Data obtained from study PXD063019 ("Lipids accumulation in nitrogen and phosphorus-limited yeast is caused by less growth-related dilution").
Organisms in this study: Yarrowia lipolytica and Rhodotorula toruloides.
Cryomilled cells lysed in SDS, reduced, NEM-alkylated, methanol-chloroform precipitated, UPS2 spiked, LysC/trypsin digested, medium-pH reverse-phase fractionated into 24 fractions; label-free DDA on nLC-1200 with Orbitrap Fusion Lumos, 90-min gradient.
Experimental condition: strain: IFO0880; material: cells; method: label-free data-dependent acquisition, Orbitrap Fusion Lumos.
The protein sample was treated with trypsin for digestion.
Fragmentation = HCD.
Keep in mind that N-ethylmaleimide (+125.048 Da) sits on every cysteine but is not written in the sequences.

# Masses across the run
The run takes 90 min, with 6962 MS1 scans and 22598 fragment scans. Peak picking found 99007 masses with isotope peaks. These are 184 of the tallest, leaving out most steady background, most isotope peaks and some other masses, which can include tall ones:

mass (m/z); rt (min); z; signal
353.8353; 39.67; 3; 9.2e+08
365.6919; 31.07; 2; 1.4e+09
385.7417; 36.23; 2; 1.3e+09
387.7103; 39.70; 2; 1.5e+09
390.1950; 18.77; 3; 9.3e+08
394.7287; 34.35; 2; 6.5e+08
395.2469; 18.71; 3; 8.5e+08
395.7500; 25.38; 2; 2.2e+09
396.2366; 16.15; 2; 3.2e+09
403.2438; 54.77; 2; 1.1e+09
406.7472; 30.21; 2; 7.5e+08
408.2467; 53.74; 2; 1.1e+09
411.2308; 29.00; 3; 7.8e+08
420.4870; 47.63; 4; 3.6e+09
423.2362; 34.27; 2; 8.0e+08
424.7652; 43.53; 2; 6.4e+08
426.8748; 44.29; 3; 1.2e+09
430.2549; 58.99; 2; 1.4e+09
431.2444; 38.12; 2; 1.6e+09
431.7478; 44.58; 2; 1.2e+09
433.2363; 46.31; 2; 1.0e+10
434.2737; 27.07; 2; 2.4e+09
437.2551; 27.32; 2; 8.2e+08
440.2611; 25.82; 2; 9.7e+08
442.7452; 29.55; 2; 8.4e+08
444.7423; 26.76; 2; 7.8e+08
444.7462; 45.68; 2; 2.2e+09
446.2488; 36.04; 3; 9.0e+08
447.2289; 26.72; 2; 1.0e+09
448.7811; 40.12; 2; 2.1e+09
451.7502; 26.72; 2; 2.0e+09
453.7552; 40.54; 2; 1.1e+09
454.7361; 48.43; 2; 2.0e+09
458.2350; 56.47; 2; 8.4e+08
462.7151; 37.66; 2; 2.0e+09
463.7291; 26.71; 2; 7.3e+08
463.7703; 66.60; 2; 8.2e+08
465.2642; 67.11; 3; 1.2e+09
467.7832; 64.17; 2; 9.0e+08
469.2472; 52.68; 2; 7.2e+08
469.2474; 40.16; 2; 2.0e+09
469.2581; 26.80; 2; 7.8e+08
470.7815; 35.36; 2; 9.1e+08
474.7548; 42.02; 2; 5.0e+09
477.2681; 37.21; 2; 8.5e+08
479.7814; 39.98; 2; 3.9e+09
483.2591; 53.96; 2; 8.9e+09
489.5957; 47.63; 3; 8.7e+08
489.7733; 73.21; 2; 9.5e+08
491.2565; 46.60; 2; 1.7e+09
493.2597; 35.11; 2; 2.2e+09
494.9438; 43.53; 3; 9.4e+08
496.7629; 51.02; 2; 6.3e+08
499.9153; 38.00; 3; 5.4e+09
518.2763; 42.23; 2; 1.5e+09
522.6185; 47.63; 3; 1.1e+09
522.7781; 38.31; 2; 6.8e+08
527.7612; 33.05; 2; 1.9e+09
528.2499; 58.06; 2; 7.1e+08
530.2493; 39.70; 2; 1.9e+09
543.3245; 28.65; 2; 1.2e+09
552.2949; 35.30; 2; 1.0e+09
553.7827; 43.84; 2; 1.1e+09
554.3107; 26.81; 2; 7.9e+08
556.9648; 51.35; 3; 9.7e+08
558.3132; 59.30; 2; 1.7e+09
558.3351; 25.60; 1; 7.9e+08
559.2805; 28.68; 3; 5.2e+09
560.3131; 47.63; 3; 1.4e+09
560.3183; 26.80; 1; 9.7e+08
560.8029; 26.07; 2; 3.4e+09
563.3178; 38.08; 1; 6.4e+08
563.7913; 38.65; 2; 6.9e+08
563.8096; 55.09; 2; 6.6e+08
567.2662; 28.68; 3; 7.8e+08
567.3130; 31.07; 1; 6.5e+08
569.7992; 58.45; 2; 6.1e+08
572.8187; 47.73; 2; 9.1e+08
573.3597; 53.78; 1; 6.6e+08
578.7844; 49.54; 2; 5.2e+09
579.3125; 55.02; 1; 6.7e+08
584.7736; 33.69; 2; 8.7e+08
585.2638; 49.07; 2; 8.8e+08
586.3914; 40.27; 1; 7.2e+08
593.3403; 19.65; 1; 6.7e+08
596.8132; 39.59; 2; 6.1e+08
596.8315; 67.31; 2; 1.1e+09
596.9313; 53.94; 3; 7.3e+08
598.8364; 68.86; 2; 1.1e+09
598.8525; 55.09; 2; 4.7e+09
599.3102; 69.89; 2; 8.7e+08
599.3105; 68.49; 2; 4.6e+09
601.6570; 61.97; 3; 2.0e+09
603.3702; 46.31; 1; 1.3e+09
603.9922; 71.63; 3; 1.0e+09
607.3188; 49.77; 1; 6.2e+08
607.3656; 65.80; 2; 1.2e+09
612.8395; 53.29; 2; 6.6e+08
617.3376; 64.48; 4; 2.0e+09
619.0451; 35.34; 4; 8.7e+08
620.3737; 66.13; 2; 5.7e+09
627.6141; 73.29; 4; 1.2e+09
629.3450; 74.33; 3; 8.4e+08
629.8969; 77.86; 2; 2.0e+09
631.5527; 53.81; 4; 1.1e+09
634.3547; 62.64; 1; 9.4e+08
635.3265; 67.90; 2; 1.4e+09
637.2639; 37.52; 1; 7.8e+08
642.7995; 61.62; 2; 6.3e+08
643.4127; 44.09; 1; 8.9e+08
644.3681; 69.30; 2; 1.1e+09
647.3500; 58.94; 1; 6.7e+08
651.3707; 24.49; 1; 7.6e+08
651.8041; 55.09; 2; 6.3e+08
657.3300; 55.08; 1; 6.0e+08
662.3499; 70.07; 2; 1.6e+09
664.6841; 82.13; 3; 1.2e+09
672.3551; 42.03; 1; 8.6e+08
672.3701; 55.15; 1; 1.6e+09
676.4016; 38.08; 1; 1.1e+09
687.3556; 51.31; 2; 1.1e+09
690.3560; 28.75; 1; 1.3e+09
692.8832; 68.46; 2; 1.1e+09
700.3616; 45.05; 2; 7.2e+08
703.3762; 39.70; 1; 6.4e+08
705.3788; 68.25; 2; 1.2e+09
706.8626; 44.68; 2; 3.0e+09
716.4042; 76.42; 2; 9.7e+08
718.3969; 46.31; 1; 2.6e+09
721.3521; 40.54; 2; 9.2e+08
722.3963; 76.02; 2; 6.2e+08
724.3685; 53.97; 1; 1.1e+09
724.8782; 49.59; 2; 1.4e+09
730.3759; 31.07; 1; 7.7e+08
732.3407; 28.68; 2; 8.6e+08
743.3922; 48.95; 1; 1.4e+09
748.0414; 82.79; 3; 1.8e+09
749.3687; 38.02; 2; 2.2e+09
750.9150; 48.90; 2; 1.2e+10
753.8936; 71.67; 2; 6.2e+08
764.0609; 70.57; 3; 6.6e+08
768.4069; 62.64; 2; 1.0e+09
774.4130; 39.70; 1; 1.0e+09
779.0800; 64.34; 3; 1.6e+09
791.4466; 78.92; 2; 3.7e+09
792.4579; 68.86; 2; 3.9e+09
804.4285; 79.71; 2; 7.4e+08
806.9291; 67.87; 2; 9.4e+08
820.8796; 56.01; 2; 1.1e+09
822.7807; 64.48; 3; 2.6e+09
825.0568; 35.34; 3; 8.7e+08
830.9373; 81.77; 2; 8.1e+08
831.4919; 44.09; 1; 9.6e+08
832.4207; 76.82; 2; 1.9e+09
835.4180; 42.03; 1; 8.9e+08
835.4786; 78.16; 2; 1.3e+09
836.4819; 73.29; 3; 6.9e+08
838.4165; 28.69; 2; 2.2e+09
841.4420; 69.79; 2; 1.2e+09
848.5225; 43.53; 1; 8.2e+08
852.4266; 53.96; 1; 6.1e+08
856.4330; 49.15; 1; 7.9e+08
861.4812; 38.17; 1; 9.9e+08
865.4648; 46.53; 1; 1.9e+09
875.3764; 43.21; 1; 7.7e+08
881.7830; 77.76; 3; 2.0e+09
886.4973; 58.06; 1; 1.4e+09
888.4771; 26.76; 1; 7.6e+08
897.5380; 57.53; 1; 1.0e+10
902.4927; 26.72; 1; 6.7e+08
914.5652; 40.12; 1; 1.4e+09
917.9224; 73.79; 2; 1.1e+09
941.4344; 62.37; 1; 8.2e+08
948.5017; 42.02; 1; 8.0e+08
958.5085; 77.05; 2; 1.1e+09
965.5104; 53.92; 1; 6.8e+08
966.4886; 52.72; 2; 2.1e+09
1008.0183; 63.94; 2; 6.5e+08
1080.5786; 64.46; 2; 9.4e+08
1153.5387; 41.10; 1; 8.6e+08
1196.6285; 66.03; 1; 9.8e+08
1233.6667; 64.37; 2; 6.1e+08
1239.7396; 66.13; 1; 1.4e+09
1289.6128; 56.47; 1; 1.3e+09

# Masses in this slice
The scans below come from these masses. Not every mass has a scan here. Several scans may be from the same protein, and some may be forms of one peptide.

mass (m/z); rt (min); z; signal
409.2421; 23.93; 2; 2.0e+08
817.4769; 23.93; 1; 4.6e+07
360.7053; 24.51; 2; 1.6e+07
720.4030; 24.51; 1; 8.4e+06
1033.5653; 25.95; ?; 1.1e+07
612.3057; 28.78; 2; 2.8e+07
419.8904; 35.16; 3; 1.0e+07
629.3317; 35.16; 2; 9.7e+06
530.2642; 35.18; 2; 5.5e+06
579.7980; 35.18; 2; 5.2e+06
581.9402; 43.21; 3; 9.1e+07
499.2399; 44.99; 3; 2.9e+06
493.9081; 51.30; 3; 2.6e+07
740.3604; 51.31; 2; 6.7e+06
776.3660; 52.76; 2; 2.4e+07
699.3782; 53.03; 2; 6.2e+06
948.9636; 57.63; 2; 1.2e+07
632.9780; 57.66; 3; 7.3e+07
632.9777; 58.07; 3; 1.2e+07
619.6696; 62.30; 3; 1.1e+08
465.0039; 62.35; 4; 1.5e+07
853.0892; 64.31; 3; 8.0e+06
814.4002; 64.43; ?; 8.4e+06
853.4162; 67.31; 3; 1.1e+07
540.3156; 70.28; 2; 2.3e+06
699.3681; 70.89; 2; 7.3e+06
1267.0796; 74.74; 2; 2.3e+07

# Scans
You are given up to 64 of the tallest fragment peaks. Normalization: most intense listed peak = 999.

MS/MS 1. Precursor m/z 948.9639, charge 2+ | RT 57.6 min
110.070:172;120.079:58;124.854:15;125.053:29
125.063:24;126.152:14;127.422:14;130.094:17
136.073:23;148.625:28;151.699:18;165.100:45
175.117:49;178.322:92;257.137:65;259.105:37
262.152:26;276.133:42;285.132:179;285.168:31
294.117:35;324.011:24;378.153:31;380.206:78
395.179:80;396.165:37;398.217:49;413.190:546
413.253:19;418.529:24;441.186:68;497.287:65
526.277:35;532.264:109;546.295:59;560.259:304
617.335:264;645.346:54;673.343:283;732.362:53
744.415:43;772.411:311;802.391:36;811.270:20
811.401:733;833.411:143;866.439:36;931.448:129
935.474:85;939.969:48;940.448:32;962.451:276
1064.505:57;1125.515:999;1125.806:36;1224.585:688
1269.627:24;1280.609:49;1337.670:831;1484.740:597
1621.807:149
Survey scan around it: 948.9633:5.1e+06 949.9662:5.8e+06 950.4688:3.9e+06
Leading candidate: FQHFLVYETDAGNISR
Match confidence: confident, 99%
Could also be: none close
Source protein: BY PROTMAP: gi|647394435|emb|CDR35664.1| RHTO0S01e04368g1_1 [Rhodosporidium toruloides] (FGENESH: predicted gene_10.164, A0A0K3CQJ6)
Identified fragments:
imm(H)	110.070
imm(F)	120.079
imm(Y)	136.073
y1+	175.117
int HF-CO	257.137
b2-NH3+	259.105
y2+	262.152
b2+	276.133
int HF	285.132
b3-H2O+	395.179
b3-NH3+	396.165
int HFL	398.217
b3+	413.190
int HFLV	497.287
int QHFL	526.277
a4+	532.264
y5+	546.295
b4+	560.259
y6+	617.335
a5+	645.346
b5+	673.343
y7+	732.362
a6+	744.415
b6+	772.411
y14-H2O++	802.391
y14++	811.401
y8+	833.411
y15-H2O++	866.439
b7+	935.474
prec-H2O++	939.969
prec-NH3++	940.448
y9+	962.451
b8+	1064.505
y10+	1125.515
y11+	1224.585
b10+	1280.609
y12+	1337.670
y13+	1484.740
y14+	1621.807

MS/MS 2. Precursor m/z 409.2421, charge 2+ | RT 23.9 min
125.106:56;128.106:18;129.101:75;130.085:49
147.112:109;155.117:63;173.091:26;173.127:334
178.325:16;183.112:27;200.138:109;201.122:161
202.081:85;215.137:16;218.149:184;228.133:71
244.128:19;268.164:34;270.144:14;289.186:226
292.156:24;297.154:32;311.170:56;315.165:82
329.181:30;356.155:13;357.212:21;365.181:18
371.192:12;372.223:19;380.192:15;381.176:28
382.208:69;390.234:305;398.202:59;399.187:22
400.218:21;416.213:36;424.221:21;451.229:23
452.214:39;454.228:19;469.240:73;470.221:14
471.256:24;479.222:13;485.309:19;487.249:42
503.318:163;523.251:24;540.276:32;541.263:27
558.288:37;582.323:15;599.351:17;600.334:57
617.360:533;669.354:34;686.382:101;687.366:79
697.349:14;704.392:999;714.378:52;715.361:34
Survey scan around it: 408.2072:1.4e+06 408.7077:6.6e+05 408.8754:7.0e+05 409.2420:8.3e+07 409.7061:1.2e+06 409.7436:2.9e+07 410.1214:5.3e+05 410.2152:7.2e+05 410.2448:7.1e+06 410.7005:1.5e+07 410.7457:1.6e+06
Leading candidate: LSNLTAAK
Match confidence: confident, 99%
Could also be: none close
Source protein: T-complex protein 1 subunit delta (FGENESH: predicted gene_7.144, A0A0K3CG38)
Identified fragments:
y1-H2O+	129.101
y1-NH3+	130.085
y1+	147.112
int TA	173.091
a2+	173.127
b2-H2O+	183.112
y2-H2O+	200.138
b2+	201.122
int SN	202.081
int LT	215.137
y2+	218.149
int NL	228.133
int TAA	244.128
y3+	289.186
b3-H2O+	297.154
int NLT-H2O	311.170
b3+	315.165
int NLT	329.181
int LTAA	357.212
y4-H2O+	372.223
y4+	390.234
int NLTA	400.218
int SNLT	416.213
y5-H2O+	485.309
y5+	503.318
b6-H2O+	582.323
y6-H2O+	599.351
b6+	600.334
y6+	617.360
y7-H2O+	686.382
y7-NH3+	687.366
y7+	704.392

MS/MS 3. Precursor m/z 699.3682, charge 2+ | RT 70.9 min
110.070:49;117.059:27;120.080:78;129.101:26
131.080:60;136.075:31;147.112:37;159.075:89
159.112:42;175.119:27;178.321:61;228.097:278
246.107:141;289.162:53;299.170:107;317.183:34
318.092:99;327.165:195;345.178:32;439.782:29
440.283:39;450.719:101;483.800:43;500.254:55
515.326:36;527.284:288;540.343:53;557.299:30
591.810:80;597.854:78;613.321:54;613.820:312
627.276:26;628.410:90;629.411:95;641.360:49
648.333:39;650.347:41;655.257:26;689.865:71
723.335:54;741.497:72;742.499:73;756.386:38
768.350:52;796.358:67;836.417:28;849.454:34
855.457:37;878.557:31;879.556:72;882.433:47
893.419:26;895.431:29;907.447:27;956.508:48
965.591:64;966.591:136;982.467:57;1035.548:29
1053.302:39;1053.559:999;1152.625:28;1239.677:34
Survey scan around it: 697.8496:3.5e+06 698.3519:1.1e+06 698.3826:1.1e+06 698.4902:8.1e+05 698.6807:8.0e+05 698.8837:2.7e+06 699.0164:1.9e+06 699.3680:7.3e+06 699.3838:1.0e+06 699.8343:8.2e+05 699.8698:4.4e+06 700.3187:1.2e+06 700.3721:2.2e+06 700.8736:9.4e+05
Leading candidate: SASVPTVDYFLAK
Match confidence: confident, 99%
Could also be: none close
Source protein: DUF221-domain-containing protein (FGENESH: predicted gene_7.377, A0A0K3CLP7)
Identified fragments:
imm(F)	120.080
y1-H2O+	129.101
a2+	131.080
imm(Y)	136.075
y1+	147.112
b2+	159.075
b3-H2O+	228.097
b3+	246.107
a4+	317.183
b4-H2O+	327.165
b4+	345.178
y9++	527.284
y5+	641.360
int PTVDYF	723.335
y6+	756.386
y7+	855.457
y8+	956.508
y9-H2O+	1035.548
y9+	1053.559
y10+	1152.625
y11+	1239.677

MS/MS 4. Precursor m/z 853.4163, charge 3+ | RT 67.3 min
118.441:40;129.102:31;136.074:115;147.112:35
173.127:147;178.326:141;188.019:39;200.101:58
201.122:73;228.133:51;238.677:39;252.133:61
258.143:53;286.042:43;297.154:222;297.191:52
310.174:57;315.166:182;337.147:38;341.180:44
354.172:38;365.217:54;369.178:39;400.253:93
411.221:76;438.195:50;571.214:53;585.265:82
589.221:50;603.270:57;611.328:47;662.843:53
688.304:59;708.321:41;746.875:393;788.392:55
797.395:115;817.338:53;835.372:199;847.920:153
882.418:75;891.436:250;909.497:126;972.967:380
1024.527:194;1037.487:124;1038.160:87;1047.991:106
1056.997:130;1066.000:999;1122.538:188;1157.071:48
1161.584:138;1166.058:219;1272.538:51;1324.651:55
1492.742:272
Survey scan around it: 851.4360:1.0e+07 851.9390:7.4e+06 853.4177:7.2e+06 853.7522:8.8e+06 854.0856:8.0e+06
Leading candidate: GGISLGEYSTTPAYHN[+0.9840]GQLSLTYK
Match confidence: confident, 99%
Could also be: none close
Source protein: RHTO0S03e02982g1_1 (RHTO0S_03e02982g, A0A061AKI0)
Identified fragments:
y1-H2O+	129.102
imm(Y)	136.074
y1+	147.112
int IS-CO	173.127
int IS	201.122
b3+	228.133
int GIS	258.143
b4-H2O+	297.154
y2+	310.174
b4+	315.166
y3+	411.221
y13++	746.875
y14-H2O++	788.392
y14++	797.395
y15++	847.920
y16++	891.436
y8+	909.497
y17++	972.967
y9+	1024.527
y18++	1037.487
y19-H2O++	1056.997
y19++	1066.000
y20++	1122.538
y10+	1161.584
y21++	1166.058
y11+	1324.651
y13+	1492.742

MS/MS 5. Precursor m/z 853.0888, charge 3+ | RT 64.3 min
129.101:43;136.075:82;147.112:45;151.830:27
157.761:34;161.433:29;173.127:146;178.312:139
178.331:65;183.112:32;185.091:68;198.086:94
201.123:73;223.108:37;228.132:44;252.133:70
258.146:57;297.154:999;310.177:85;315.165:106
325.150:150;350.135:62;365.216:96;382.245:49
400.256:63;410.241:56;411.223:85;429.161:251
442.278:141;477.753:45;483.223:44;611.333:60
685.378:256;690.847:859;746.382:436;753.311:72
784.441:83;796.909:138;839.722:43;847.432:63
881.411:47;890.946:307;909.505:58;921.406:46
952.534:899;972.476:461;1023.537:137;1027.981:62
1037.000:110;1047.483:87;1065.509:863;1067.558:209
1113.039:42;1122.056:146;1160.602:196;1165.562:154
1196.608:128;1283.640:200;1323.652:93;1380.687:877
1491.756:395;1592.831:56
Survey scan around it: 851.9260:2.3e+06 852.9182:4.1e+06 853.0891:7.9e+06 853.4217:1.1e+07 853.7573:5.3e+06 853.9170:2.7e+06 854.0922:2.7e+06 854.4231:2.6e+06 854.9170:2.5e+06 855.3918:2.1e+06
Compared with scan 4, the neutral mass is about 0.98 Da lighter. Shared peaks include scan 4's b3+, b4+, y1+, y2+, y3+ and y8+. Moved by the same mass, divided by the ion's charge: scan 4's y9+ to 1023.537, y10+ to 1160.602, y11+ to 1323.652, y13+ to 1491.756, y13++ to 746.382.
Leading candidate: GGISLGEYSTTPAYHNGQLSLTYK
Match confidence: confident, 99%
Could also be: none close
Source protein: RHTO0S03e02982g1_1 (RHTO0S_03e02982g, A0A061AKI0)
Identified fragments:
y1-H2O+	129.101
imm(Y)	136.075
y1+	147.112
int IS-CO	173.127
int IS-H2O	183.112
int IS	201.123
b3+	228.132
int GIS	258.146
b4-H2O+	297.154
y2+	310.177
b4+	315.165
int GEY	350.135
b5-H2O+	410.241
y3+	411.223
y5+	611.333
y13++	746.382
y14++	796.909
y15++	847.432
y16++	890.946
y8+	909.505
y17++	972.476
y9+	1023.537
y18-H2O++	1027.981
y18++	1037.000
y19++	1065.509
y20-H2O++	1113.039
y20++	1122.056
y10+	1160.602
y21++	1165.562
y11+	1323.652
y13+	1491.756
y14+	1592.831

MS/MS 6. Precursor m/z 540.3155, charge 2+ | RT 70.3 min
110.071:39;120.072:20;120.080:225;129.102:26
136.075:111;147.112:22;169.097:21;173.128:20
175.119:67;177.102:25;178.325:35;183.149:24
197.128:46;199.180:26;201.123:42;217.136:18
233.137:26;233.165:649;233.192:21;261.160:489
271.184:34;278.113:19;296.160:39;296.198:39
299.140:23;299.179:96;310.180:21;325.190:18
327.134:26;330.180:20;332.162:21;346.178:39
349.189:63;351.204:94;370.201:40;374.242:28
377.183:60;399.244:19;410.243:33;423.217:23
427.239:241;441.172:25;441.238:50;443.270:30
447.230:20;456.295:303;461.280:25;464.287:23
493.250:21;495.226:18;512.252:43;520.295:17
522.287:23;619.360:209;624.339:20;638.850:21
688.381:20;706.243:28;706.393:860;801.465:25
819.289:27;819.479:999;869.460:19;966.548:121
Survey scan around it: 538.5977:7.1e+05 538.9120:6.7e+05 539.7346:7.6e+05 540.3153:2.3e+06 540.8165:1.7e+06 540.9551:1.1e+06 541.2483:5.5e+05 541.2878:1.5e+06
Leading candidate: LFISYPLAR
Match confidence: confident, 99%
Could also be: none close
Source protein: TLC domain-domain containing protein (AAT19DRAFT_11391, A0A2S9ZWM6)
Identified fragments:
imm(F)	120.080
imm(Y)	136.075
int IS-CO	173.128
y1+	175.119
int IS	201.123
a2+	233.165
b2+	261.160
y5++	310.180
b3+	374.242
y7++	410.243
b4-H2O+	443.270
y4+	456.295
b4+	461.280
y5+	619.360
b5+	624.339
y6-H2O+	688.381
y6+	706.393
y7-H2O+	801.465
y7+	819.479
y8+	966.548

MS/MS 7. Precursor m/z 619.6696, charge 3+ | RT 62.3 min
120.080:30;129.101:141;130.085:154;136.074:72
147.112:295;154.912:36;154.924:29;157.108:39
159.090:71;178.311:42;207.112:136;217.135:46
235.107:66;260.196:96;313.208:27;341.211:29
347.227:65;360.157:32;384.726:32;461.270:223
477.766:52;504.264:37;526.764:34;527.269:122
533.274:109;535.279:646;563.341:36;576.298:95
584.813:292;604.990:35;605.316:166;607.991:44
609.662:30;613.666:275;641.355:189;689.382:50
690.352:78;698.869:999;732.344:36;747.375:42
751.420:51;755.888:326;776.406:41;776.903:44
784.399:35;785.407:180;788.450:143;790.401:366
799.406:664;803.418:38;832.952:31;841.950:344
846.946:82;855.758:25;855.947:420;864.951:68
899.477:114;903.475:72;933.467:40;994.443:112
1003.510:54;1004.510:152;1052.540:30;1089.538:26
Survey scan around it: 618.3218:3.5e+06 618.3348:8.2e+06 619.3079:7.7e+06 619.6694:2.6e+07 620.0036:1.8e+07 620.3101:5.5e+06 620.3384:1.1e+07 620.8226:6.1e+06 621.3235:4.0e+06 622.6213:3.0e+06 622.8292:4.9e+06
Leading candidate: RRPGLTSWDVLDNSLK
Match confidence: confident, 99%
Could also be: none close
Source protein: BY PROTMAP: gi|647394435|emb|CDR35664.1| RHTO0S01e04368g1_1 [Rhodosporidium toruloides] (FGENESH: predicted gene_10.164, A0A0K3CQJ6)
Identified fragments:
y1-H2O+	129.101
y1-NH3+	130.085
y1+	147.112
b2++	157.108
imm(W)	159.090
y2+	260.196
b2+	313.208
b6++	341.211
y3+	347.227
b7++	384.726
y4+	461.270
b8++	477.766
b9-NH3++	526.764
b9++	535.279
b5-NH3+	563.341
y5+	576.298
b10++	584.813
prec-H2O+++	613.666
b11++	641.355
y6+	689.382
b12-NH3++	690.352
b12++	698.869
b13-NH3++	747.375
b7-NH3+	751.420
b13++	755.888
y7+	788.450
b14-H2O++	790.401
b14++	799.406
y15-H2O++	841.950
b15-H2O++	846.946
b15++	855.947
y8+	903.475

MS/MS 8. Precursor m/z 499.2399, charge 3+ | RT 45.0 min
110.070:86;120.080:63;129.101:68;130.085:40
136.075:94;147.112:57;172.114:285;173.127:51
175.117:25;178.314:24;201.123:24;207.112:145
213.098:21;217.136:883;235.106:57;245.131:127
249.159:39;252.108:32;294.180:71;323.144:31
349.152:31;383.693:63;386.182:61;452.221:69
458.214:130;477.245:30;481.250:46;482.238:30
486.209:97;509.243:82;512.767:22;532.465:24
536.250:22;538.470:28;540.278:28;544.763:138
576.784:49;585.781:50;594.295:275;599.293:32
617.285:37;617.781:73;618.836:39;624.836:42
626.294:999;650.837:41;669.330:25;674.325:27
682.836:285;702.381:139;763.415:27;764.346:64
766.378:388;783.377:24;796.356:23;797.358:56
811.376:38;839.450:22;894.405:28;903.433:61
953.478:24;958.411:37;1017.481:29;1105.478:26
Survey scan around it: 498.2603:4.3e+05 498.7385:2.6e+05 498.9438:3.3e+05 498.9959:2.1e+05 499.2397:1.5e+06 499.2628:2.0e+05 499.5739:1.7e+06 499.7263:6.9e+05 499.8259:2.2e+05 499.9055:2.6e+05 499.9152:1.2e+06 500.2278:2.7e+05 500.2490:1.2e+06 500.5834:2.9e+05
Leading candidate: MIYANHPEVM[+15.9949]FK
Match confidence: confident, 99%
Could also be: none close
Source protein: Amino acid permease (FGENESH: predicted gene_15.189, A0A0K3CQR4)
Identified fragments:
imm(H)	110.070
imm(F)	120.080
y1-H2O+	129.101
y1-NH3+	130.085
imm(Y)	136.075
y1+	147.112
int YA-CO	207.112
a2+	217.136
int YA	235.106
b2+	245.131
int NH	252.108
y2+	294.180
int ANH	323.144
int YAN	349.152
y6++	383.693
y7++	452.221
y8-CH4SO++	477.245
int YANH	486.209
y8++	509.243
y9-NH3++	536.250
y4+	540.278
y9++	544.763
y10-CH4SO++	594.295
y10-H2O++	617.285
y10-NH3++	617.781
y10++	626.294
y11-CH4SO++	650.837
y5+	669.330
y11-NH3++	674.325
y11++	682.836
y6-CH4SO+	702.381
y6+	766.378
y7+	903.433
y8-CH4SO+	953.478
y8+	1017.481

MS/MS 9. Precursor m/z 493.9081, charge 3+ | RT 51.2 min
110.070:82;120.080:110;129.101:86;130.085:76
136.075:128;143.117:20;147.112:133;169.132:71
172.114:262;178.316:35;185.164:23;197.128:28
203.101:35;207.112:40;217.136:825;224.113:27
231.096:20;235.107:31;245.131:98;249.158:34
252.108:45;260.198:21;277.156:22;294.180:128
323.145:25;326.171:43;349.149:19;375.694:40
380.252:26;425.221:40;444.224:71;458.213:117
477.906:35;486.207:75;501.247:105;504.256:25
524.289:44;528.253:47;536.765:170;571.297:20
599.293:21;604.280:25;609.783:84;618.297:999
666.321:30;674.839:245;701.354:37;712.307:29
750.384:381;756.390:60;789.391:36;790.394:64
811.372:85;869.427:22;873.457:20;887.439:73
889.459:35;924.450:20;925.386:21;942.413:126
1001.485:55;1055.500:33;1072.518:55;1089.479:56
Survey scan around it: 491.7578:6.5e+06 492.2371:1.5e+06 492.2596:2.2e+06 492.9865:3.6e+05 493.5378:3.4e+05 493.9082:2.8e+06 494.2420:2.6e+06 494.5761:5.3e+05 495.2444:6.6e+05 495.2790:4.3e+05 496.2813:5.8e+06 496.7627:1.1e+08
Relative to scan 8, this peptide measures about 16.00 Da lighter. Recurring here: that scan's b2+, y1+ and y2+. Shifted by that mass, divided by the ion's charge: that scan's y4+ to 524.289, y6+ to 750.384, y6++ to 375.694, y7+ to 887.439, y7++ to 444.224.
Leading candidate: MIYANHPEVMFK
Match confidence: confident, 99%
Could also be: none close
Source protein: Amino acid permease (FGENESH: predicted gene_15.189, A0A0K3CQR4)
Identified fragments:
imm(H)	110.070
imm(F)	120.080
y1-H2O+	129.101
y1-NH3+	130.085
imm(Y)	136.075
y1+	147.112
int YA-CO	207.112
a2+	217.136
int NH-CO	224.113
int YA	235.107
b2+	245.131
int NH	252.108
y2-NH3+	277.156
y2+	294.180
int ANH	323.145
int PEV	326.171
int YAN	349.149
y6++	375.694
y3+	425.221
y7++	444.224
int YANH	486.207
y8++	501.247
y4+	524.289
b9++	528.253
y9++	536.765
int PEVMF	604.280
y10-NH3++	609.783
y10++	618.297
y11-NH3++	666.321
y11++	674.839
y6+	750.384
y7-H2O+	869.427
y7+	887.439
y8+	1001.485
b9+	1055.500
y9+	1072.518

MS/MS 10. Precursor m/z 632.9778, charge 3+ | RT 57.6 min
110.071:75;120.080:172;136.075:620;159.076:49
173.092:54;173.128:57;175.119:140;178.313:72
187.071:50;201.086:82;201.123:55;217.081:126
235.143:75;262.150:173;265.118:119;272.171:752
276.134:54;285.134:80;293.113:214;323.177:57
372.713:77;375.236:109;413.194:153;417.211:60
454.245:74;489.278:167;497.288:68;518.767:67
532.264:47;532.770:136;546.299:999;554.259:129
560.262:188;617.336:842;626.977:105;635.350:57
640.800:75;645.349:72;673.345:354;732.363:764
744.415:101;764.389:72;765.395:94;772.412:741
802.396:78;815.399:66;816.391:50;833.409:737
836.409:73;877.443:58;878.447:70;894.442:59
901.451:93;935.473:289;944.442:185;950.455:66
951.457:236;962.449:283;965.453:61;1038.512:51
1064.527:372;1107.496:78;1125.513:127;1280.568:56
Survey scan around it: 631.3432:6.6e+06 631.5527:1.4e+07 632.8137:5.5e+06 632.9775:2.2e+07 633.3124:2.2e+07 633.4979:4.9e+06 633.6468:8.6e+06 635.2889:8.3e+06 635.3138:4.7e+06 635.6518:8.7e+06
The same neutral mass as scan 1, at another charge and at about the same time. Shared peaks include scan 1's y1+, y2+, y5+, y6+, y7+, y8+, y9+ and y10+.
Leading candidate: FQHFLVYETDAGNISR
Match confidence: confident, 99%
Could also be: none close
Source protein: BY PROTMAP: gi|647394435|emb|CDR35664.1| RHTO0S01e04368g1_1 [Rhodosporidium toruloides] (FGENESH: predicted gene_10.164, A0A0K3CQJ6)
Identified fragments:
imm(H)	110.071
imm(F)	120.080
imm(Y)	136.075
int DA-CO	159.076
int IS-CO	173.128
y1+	175.119
int DA	187.071
int IS	201.123
int TD	217.081
y2+	262.150
int YE-CO	265.118
b2+	276.134
int HF	285.134
int YE	293.113
y3+	375.236
b3+	413.194
y8++	417.211
y4+	489.278
int HFLV	497.288
a4+	532.264
y5+	546.299
y10-H2O++	554.259
b4+	560.262
y6+	617.336
prec-H2O+++	626.977
b10++	640.800
a5+	645.349
b5+	673.345
y7+	732.363
a6+	744.415
b6+	772.412
y14-H2O++	802.396
y8-H2O+	815.399
y8-NH3+	816.391
y8+	833.409
b7+	935.473
y9-H2O+	944.442
y9+	962.449
b8+	1064.527
y10-H2O+	1107.496
y10+	1125.513

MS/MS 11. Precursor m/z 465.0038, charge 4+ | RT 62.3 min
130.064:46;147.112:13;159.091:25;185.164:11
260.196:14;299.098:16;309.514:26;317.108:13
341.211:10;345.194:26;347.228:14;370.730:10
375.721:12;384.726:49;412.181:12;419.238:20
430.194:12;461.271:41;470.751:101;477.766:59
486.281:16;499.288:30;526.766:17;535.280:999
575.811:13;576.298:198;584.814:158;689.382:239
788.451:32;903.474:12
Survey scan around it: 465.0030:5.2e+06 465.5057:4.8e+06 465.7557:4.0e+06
The same neutral mass as scan 7, in a different charge state and at about the same time. The peaks in common include scan 7's y1+, y2+, y3+, y4+, y5+, y6+, y7+ and y8+.
Leading candidate: RRPGLTSWDVLDNSLK
Match confidence: confident, 99%
Could also be: none close
Source protein: BY PROTMAP: gi|647394435|emb|CDR35664.1| RHTO0S01e04368g1_1 [Rhodosporidium toruloides] (FGENESH: predicted gene_10.164, A0A0K3CQJ6)
Identified fragments:
y1+	147.112
imm(W)	159.091
y2+	260.196
int DNS-H2O	299.098
int DNS	317.108
b6++	341.211
y6++	345.194
y3+	347.228
b7-H2O++	375.721
b7++	384.726
int LDNS	430.194
y4+	461.271
b8++	477.766
b9-NH3++	526.766
b9++	535.280
b10-H2O++	575.811
y5+	576.298
b10++	584.814
y6+	689.382
y7+	788.451
y8+	903.474

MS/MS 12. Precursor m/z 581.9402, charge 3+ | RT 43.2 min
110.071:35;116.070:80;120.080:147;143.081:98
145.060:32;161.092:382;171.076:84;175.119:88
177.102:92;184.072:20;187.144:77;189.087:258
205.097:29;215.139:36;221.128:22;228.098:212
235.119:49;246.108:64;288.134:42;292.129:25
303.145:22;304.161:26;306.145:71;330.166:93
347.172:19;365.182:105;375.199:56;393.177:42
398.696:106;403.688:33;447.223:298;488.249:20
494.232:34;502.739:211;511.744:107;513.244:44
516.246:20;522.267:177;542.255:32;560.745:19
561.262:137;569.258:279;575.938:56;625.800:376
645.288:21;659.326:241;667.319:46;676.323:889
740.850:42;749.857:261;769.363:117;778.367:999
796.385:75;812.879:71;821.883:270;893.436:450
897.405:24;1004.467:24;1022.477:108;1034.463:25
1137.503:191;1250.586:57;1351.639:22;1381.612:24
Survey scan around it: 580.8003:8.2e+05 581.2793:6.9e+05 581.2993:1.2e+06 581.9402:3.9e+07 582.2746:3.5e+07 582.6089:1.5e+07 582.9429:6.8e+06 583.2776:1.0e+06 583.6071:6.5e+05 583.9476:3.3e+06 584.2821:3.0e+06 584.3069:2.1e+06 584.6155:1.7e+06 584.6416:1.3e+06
Leading candidate: unidentified

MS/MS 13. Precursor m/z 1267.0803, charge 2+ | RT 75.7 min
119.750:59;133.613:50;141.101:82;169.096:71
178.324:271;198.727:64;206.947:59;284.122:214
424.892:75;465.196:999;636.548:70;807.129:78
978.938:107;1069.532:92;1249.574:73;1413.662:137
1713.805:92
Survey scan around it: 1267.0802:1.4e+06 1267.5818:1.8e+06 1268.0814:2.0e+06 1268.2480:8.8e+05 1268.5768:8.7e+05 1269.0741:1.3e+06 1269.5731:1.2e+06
Leading candidate: not identified

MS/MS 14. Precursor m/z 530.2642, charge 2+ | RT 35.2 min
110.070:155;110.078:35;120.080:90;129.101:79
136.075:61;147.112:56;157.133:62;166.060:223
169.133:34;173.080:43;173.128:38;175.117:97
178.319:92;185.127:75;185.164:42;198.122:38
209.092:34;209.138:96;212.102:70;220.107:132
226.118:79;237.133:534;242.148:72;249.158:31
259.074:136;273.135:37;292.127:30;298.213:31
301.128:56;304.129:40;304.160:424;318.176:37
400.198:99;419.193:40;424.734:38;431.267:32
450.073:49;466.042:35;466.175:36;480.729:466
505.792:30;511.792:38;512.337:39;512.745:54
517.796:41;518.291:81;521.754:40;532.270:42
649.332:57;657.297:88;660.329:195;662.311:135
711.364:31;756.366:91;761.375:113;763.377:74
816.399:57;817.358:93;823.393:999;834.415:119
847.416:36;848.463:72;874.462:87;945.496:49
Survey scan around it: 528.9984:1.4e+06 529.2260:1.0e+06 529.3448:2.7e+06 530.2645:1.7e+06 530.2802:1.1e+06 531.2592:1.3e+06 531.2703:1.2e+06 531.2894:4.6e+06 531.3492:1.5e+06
Leading candidate: VHYQIDER
Match confidence: confident, 99%
Could also be: none close
Source protein: BY PROTMAP: gi|472581932|gb|EMS19640.1| threonine aldolase [Rhodosporidium toruloides NP11] gi|647394978|emb|CDR36214.1| RHTO0S01e16754g1_1 [Rhodosporidium toruloides] (FGENESH: predicted gene_1.765, A0A0K3C5G1)
Identified fragments:
imm(H)	110.070
imm(Y)	136.075
y1+	175.117
a2+	209.138
b2+	237.133
int QI	242.148
int HY-CO	273.135
int YQ	292.127
int HY	301.128
y2+	304.160
b3+	400.198
y3+	419.193
y7++	480.729
prec-NH3++	521.754
y4+	532.270
y5+	660.329
b6+	756.366
y6+	823.393

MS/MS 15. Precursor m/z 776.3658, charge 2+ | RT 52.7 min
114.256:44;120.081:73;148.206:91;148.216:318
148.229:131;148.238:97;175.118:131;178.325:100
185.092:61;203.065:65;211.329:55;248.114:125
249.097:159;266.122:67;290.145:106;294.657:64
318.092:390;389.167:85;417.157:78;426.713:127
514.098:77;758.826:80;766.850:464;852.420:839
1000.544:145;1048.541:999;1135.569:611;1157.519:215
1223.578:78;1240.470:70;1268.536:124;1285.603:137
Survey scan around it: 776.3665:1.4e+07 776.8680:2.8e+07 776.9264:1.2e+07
Leading candidate: SDDVSPVPSAFTSSR
Match confidence: fairly confident, 90%
Could also be: none close
Source protein: Protein kinase-like domain-containing protein (AAT19DRAFT_12236, A0A2T0AFN6)
Identified fragments:
imm(F)	120.081
y1+	175.118
int SP	185.092
b2+	203.065
b3+	318.092
a4+	389.167
b4+	417.157
y8++	426.713
y8+	852.420
y10+	1048.541
y11+	1135.569

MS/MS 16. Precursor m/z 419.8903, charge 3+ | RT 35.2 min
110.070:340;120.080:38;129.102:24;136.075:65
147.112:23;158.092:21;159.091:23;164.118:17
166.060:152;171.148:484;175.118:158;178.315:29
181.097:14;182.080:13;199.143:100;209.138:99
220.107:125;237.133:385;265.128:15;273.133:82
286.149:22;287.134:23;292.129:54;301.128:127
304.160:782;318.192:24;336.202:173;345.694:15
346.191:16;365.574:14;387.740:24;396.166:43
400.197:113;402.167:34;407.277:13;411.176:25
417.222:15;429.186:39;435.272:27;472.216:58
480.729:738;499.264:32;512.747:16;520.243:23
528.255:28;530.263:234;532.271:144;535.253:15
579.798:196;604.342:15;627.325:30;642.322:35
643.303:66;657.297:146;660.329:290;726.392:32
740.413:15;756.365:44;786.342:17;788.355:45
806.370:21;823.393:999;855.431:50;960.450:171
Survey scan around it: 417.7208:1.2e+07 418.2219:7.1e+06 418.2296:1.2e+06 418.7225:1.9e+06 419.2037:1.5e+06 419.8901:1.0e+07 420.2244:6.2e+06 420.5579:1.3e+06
Compared with scan 14, the neutral mass is about 198.14 Da heavier. The two peak together, so the shorter may have broken off the longer in the ion source. Shared peaks include that scan's y1+, y2+, y4+, y5+, y6+ and y7++. Shifted by that mass: scan 14's b2+ to 435.272 (b4+ here).
Leading candidate: VVVHYQIDER
Match confidence: confident, 99%
Could also be: none close
Source protein: BY PROTMAP: gi|472581932|gb|EMS19640.1| threonine aldolase [Rhodosporidium toruloides NP11] gi|647394978|emb|CDR36214.1| RHTO0S01e16754g1_1 [Rhodosporidium toruloides] (FGENESH: predicted gene_1.765, A0A0K3C5G1)
Identified fragments:
imm(H)	110.070
imm(Y)	136.075
y1-NH3+	158.092
a2+	171.148
y1+	175.118
b2+	199.143
int VH-CO	209.138
int VH	237.133
int HY-CO	273.133
y2-H2O+	286.149
y2-NH3+	287.134
int YQ	292.129
int HY	301.128
y2+	304.160
int VVH	336.202
int VHY	400.197
a4+	407.277
int HYQ	429.186
b4+	435.272
y7-NH3++	472.216
y7++	480.729
int VVHY	499.264
int VHYQ	528.255
y8++	530.263
y4+	532.271
y9++	579.798
y5-H2O+	642.322
y5-NH3+	643.303
y5+	660.329
b6+	726.392
y6-NH3+	806.370
y6+	823.393
y7+	960.450

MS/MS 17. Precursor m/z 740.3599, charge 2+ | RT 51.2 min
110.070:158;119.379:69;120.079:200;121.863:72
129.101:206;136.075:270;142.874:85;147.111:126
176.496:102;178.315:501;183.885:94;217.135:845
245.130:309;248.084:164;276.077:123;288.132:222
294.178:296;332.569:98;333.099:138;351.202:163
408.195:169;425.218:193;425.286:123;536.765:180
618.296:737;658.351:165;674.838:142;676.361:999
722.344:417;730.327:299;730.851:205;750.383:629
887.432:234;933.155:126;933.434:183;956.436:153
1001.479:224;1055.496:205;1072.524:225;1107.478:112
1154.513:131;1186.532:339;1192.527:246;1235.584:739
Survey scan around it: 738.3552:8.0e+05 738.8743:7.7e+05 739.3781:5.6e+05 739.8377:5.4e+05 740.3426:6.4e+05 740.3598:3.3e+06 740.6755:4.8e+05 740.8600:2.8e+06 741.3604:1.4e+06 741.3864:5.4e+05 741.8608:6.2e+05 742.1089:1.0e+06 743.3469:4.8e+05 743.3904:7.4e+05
Same neutral mass as scan 9, at another charge and at about the same time. Shared peaks include that scan's y3+, y6+, y7+, y8+, y9+, y9++, y10++ and y11++.
Leading candidate: MIYANHPEVMFK
Match confidence: confident, 99%
Could also be: none close
Source protein: Amino acid permease (FGENESH: predicted gene_15.189, A0A0K3CQR4)
Identified fragments:
imm(H)	110.070
imm(F)	120.079
y1-H2O+	129.101
imm(Y)	136.075
y1+	147.111
a2+	217.135
b2+	245.130
y2+	294.178
b3+	408.195
y3+	425.218
y9++	536.765
y10++	618.296
y11++	674.838
b6+	730.327
y6+	750.383
y7+	887.432
b8+	956.436
y8+	1001.479
b9+	1055.496
y9+	1072.524
b10+	1186.532
y10+	1235.584

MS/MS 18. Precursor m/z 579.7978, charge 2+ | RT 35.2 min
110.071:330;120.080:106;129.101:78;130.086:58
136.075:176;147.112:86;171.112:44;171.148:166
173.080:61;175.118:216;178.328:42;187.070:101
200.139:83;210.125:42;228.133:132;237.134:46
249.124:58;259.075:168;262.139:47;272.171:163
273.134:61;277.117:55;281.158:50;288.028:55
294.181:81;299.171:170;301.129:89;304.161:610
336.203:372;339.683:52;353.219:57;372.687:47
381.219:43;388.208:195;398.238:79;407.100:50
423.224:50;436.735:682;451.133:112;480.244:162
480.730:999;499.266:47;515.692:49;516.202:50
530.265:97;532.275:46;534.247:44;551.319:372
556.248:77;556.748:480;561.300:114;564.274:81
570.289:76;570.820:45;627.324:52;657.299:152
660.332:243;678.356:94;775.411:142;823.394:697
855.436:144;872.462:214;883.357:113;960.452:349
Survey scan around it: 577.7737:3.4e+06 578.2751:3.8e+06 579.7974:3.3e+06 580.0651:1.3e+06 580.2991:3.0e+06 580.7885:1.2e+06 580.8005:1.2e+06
Compared with scan 14, this peptide measures about 99.07 Da heavier. The two peak together, so the shorter may have broken off the longer in the ion source. Shared peaks include that scan's y1+, y2+, y4+, y5+, y6+ and y7++. Moved by the same mass: scan 14's b2+ to 336.203 (b3+ here), b3+ to 499.266 (b4+ here), b6+ to 855.436 (b7+ here).
Leading candidate: VVHYQIDER
Match confidence: confident, 99%
Could also be: none close
Source protein: BY PROTMAP: gi|472581932|gb|EMS19640.1| threonine aldolase [Rhodosporidium toruloides NP11] gi|647394978|emb|CDR36214.1| RHTO0S01e16754g1_1 [Rhodosporidium toruloides] (FGENESH: predicted gene_1.765, A0A0K3C5G1)
Identified fragments:
imm(H)	110.071
imm(Y)	136.075
a2+	171.148
y1+	175.118
int VH	237.134
int HY-CO	273.134
int HY	301.129
y2+	304.161
b3+	336.203
y7++	480.730
b4+	499.266
y8++	530.265
y4+	532.275
b5+	627.324
y5+	660.332
y6+	823.394
b7+	855.436
y7+	960.452

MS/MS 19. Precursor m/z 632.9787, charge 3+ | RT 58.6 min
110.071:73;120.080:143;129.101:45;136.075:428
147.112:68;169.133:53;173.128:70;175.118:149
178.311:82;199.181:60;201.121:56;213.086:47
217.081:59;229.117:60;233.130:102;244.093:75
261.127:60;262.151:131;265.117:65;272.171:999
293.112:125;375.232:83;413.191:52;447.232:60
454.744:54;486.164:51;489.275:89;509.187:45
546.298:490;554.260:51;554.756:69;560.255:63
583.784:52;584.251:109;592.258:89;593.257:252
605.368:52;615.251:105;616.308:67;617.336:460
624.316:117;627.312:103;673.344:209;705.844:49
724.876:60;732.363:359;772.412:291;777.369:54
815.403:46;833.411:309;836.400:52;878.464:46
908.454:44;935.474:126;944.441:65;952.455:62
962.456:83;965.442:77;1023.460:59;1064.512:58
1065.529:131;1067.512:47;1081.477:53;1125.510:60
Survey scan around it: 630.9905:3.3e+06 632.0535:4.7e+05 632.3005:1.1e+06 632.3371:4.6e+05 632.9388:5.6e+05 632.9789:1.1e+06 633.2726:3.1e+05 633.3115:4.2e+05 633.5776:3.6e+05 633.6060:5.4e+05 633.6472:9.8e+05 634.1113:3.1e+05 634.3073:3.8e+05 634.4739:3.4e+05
Same neutral mass as scan 1, at another charge. Recurring here: scan 1's y1+, y2+, y5+, y6+, y7+, y8+, y9+ and y10+.
Leading candidate: FQHFLVYETDAGNISR
Match confidence: confident, 99%
Could also be: none close
Source protein: BY PROTMAP: gi|647394435|emb|CDR35664.1| RHTO0S01e04368g1_1 [Rhodosporidium toruloides] (FGENESH: predicted gene_10.164, A0A0K3CQJ6)
Identified fragments:
imm(H)	110.071
imm(F)	120.080
imm(Y)	136.075
int IS-CO	173.128
y1+	175.118
int IS	201.121
int TD	217.081
int DAG	244.093
y2+	262.151
int YE-CO	265.117
int YE	293.112
y3+	375.232
b3+	413.191
y4+	489.275
int YETD	509.187
y5+	546.298
y10-H2O++	554.260
y10-NH3++	554.756
b4+	560.255
y6+	617.336
prec-NH3+++	627.312
b5+	673.344
y7+	732.363
b6+	772.412
y8-H2O+	815.403
y8+	833.411
b7+	935.474
y9-H2O+	944.441
y9+	962.456
b8+	1064.512
y10+	1125.510

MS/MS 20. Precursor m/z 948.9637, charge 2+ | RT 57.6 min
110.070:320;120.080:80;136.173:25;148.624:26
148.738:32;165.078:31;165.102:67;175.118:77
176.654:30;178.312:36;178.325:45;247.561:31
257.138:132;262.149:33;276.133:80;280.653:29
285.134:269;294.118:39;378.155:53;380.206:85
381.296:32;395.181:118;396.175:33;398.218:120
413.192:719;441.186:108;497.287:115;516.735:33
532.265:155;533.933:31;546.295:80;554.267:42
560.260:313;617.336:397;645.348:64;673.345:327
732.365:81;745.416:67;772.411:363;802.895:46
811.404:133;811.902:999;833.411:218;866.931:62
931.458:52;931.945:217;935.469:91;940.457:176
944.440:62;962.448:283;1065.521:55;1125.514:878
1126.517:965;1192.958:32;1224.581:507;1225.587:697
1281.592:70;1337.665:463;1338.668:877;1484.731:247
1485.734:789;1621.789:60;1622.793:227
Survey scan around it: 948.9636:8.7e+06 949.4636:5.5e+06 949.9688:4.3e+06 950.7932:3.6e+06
The same precursor as scan 1 and at about the same time. The peaks in common include that scan's y8+, y9+, y10+, y11+, y12+, y13+, y14+ and y14++.
Leading candidate: FQHFLVYETDAGNISR
Match confidence: confident, 99%
Could also be: none close
Source protein: BY PROTMAP: gi|647394435|emb|CDR35664.1| RHTO0S01e04368g1_1 [Rhodosporidium toruloides] (FGENESH: predicted gene_10.164, A0A0K3CQJ6)
Identified fragments:
imm(H)	110.070
imm(F)	120.080
y1+	175.118
int HF-CO	257.138
y2+	262.149
b2+	276.133
int HF	285.134
b3-H2O+	395.181
int HFL	398.218
b3+	413.192
int HFLV	497.287
a4+	532.265
y5+	546.295
b4+	560.260
y6+	617.336
a5+	645.348
b5+	673.345
y7+	732.365
b6+	772.411
y14-NH3++	802.895
y14++	811.404
y8+	833.411
b7+	935.469
prec-NH3++	940.457
y9-H2O+	944.440
y9+	962.448
y10+	1125.514
y10+ iso1	1126.517
y11+	1224.581
y11+ iso1	1225.587
y12+	1337.665
y13+	1484.731
y14+	1621.789

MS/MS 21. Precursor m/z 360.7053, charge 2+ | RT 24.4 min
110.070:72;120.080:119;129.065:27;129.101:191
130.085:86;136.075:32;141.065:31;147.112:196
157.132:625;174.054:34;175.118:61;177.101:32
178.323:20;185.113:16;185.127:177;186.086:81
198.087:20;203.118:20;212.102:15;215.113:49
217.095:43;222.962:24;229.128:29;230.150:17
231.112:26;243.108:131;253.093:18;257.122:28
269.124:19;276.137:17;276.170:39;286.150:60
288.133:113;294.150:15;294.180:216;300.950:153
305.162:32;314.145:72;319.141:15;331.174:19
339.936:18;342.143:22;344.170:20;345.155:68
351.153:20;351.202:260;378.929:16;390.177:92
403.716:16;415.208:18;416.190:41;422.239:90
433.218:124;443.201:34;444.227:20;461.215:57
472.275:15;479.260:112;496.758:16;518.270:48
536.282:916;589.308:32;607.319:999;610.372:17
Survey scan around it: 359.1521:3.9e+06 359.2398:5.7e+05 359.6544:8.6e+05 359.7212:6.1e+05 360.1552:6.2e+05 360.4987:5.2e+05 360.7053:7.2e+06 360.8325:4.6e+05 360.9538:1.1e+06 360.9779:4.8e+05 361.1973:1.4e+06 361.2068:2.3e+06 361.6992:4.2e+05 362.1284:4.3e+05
Leading candidate: LAGGAGFK
Match confidence: confident, 99%
Could also be: none close
Source protein: DUF1168 domain protein (AAT19DRAFT_11936, A0A2T0AEU8)
Identified fragments:
imm(F)	120.080
int AG	129.065
y1-H2O+	129.101
y1-NH3+	130.085
y1+	147.112
a2+	157.132
b2+	185.127
int AGG	186.086
int GGAG	243.108
int AGGA	257.122
y2-H2O+	276.170
y2+	294.180
y3+	351.202
y4+	422.239
y5+	479.260
y6+	536.282
y7+	607.319

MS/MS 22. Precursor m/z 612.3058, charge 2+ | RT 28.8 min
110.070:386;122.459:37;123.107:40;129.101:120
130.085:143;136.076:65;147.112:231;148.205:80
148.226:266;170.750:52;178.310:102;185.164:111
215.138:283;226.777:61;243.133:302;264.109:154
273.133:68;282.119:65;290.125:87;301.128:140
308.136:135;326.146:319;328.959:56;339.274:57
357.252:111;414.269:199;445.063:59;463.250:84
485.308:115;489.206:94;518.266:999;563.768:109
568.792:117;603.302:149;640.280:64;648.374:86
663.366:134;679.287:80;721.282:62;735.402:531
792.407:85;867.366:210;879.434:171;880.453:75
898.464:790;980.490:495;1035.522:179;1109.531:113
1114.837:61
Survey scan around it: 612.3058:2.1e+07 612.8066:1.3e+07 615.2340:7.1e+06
Leading candidate: STHYSYAGPIK
Match confidence: confident, 99%
Could also be: none close
Source protein: ubiquitinyl hydrolase 1 (FGENESH: predicted gene_1.164, A0A0K3C645)
Identified fragments:
imm(H)	110.070
y1-H2O+	129.101
y1-NH3+	130.085
imm(Y)	136.076
y1+	147.112
int HY-CO	273.133
int HY	301.128
b3-H2O+	308.136
b3+	326.146
y3+	357.252
y4+	414.269
y5+	485.308
b4+	489.206
y9++	518.266
y10++	568.792
prec-H2O++	603.302
y6+	648.374
b6-H2O+	721.282
y7+	735.402
b8+	867.366
y8-H2O+	880.453
y8+	898.464
y9+	1035.522
Probable second peptide in the scan: IETSESLSASAK, 2+, precursor 611.81. Ions: b2+ 243.133, y5+ 463.250, y7+ 663.366, y8+ 792.407, y10+ 980.490, y11+ 1109.531

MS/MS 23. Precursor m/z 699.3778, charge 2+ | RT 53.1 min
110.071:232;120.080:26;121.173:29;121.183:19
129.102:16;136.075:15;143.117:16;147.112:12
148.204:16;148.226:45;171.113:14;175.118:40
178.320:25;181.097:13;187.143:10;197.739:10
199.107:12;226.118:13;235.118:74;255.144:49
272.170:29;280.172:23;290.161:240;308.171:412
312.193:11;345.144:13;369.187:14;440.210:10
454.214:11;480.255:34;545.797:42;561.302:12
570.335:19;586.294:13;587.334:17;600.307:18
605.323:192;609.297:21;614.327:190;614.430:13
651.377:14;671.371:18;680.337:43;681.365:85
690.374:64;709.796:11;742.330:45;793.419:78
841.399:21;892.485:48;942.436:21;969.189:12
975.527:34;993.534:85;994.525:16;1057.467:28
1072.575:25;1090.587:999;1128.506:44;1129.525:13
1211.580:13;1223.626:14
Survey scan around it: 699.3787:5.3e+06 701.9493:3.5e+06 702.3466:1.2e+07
Leading candidate: GIHPTVIAESFAR
Match confidence: confident, 99%
Could also be: none close
Source protein: T-complex protein 1 subunit delta (FGENESH: predicted gene_7.144, A0A0K3CG38)
Identified fragments:
imm(H)	110.071
imm(F)	120.080
a2+	143.117
b2+	171.113
y1+	175.118
int PT-H2O	181.097
int PT	199.107
int HP	235.118
b3-H2O+	290.161
b3+	308.171
y4+	480.255
y10++	545.797
b6-H2O+	587.334
y11-H2O++	605.323
y5+	609.297
y11++	614.327
y6+	680.337
prec-H2O++	690.374
y7+	793.419
y8+	892.485
y9-H2O+	975.527
y9+	993.534
y10-H2O+	1072.575
y10+	1090.587

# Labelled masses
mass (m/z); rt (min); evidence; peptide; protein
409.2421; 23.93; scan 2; LSNLTAAK; T-complex protein 1 subunit delta (A0A0K3CG38)
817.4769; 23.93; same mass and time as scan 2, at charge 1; LSNLTAAK; T-complex protein 1 subunit delta (A0A0K3CG38)
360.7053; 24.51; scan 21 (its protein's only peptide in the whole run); LAGGAGFK; DUF1168 domain protein (A0A2T0AEU8) (rests on one peptide)
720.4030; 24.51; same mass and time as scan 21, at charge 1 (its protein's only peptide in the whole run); LAGGAGFK; DUF1168 domain protein (A0A2T0AEU8) (rests on one peptide)
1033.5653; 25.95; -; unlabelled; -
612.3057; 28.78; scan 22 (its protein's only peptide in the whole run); STHYSYAGPIK; ubiquitinyl hydrolase 1 (A0A0K3C645) (rests on one peptide)
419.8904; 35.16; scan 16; VVVHYQIDER; BY PROTMAP: gi|472581932|gb|EMS19640.1| threonine aldolase [Rhodosporidium toruloides NP11] gi|647394978|emb|CDR36214.1| RHTO0S01e16754g1_1 [Rhodosporidium toruloides] (A0A0K3C5G1)
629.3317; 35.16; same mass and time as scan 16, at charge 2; VVVHYQIDER; BY PROTMAP: gi|472581932|gb|EMS19640.1| threonine aldolase [Rhodosporidium toruloides NP11] gi|647394978|emb|CDR36214.1| RHTO0S01e16754g1_1 [Rhodosporidium toruloides] (A0A0K3C5G1)
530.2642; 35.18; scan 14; VHYQIDER; BY PROTMAP: gi|472581932|gb|EMS19640.1| threonine aldolase [Rhodosporidium toruloides NP11] gi|647394978|emb|CDR36214.1| RHTO0S01e16754g1_1 [Rhodosporidium toruloides] (A0A0K3C5G1)
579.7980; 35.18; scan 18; VVHYQIDER; BY PROTMAP: gi|472581932|gb|EMS19640.1| threonine aldolase [Rhodosporidium toruloides NP11] gi|647394978|emb|CDR36214.1| RHTO0S01e16754g1_1 [Rhodosporidium toruloides] (A0A0K3C5G1)
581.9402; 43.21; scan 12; unlabelled; -
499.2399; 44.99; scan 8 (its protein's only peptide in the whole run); MIYANHPEVM[+15.9949]FK; Amino acid permease (A0A0K3CQR4) (rests on one peptide)
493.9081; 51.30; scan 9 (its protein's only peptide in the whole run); MIYANHPEVMFK; Amino acid permease (A0A0K3CQR4) (rests on one peptide)
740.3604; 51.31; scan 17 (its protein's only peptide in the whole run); MIYANHPEVMFK; Amino acid permease (A0A0K3CQR4) (rests on one peptide)
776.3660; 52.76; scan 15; SDDVSPVPSAFTSSR; Protein kinase-like domain-containing protein (A0A2T0AFN6)
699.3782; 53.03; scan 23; GIHPTVIAESFAR; T-complex protein 1 subunit delta (A0A0K3CG38)
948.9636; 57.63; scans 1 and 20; FQHFLVYETDAGNISR; BY PROTMAP: gi|647394435|emb|CDR35664.1| RHTO0S01e04368g1_1 [Rhodosporidium toruloides] (A0A0K3CQJ6)
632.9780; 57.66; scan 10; FQHFLVYETDAGNISR; BY PROTMAP: gi|647394435|emb|CDR35664.1| RHTO0S01e04368g1_1 [Rhodosporidium toruloides] (A0A0K3CQJ6)
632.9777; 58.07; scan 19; FQHFLVYETDAGNISR; BY PROTMAP: gi|647394435|emb|CDR35664.1| RHTO0S01e04368g1_1 [Rhodosporidium toruloides] (A0A0K3CQJ6)
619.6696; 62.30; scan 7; RRPGLTSWDVLDNSLK; BY PROTMAP: gi|647394435|emb|CDR35664.1| RHTO0S01e04368g1_1 [Rhodosporidium toruloides] (A0A0K3CQJ6)
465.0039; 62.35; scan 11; RRPGLTSWDVLDNSLK; BY PROTMAP: gi|647394435|emb|CDR35664.1| RHTO0S01e04368g1_1 [Rhodosporidium toruloides] (A0A0K3CQJ6)
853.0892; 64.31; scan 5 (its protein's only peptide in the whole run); GGISLGEYSTTPAYHNGQLSLTYK; RHTO0S03e02982g1_1 (A0A061AKI0) (rests on one peptide)
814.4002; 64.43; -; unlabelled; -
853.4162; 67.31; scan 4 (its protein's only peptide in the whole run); GGISLGEYSTTPAYHN[+0.9840]GQLSLTYK; RHTO0S03e02982g1_1 (A0A061AKI0) (rests on one peptide)
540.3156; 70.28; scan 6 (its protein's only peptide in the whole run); LFISYPLAR; TLC domain-domain containing protein (A0A2S9ZWM6) (rests on one peptide)
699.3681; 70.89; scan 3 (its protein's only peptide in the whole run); SASVPTVDYFLAK; DUF221-domain-containing protein (A0A0K3CLP7) (rests on one peptide)
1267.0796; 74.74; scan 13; unlabelled; -

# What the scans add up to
- Scans 1, 7, 10, 11, 19 and 20: 2 peptides of BY PROTMAP: gi|647394435|emb|CDR35664.1| RHTO0S01e04368g1_1 [Rhodosporidium toruloides] (FGENESH: predicted gene_10.164, A0A0K3CQJ6). These scans cover residues 133-148 and 381-396 of its 839 residues.
- Scans 2 and 23: 2 peptides of T-complex protein 1 subunit delta (FGENESH: predicted gene_7.144, A0A0K3CG38). These scans cover residues 34-41 and 126-138 of its 539 residues.
- Scans 14, 16 and 18: 3 peptides of BY PROTMAP: gi|472581932|gb|EMS19640.1| threonine aldolase [Rhodosporidium toruloides NP11] gi|647394978|emb|CDR36214.1| RHTO0S01e16754g1_1 [Rhodosporidium toruloides] (FGENESH: predicted gene_1.765, A0A0K3C5G1). These scans cover residues 355-364 of its 428 residues.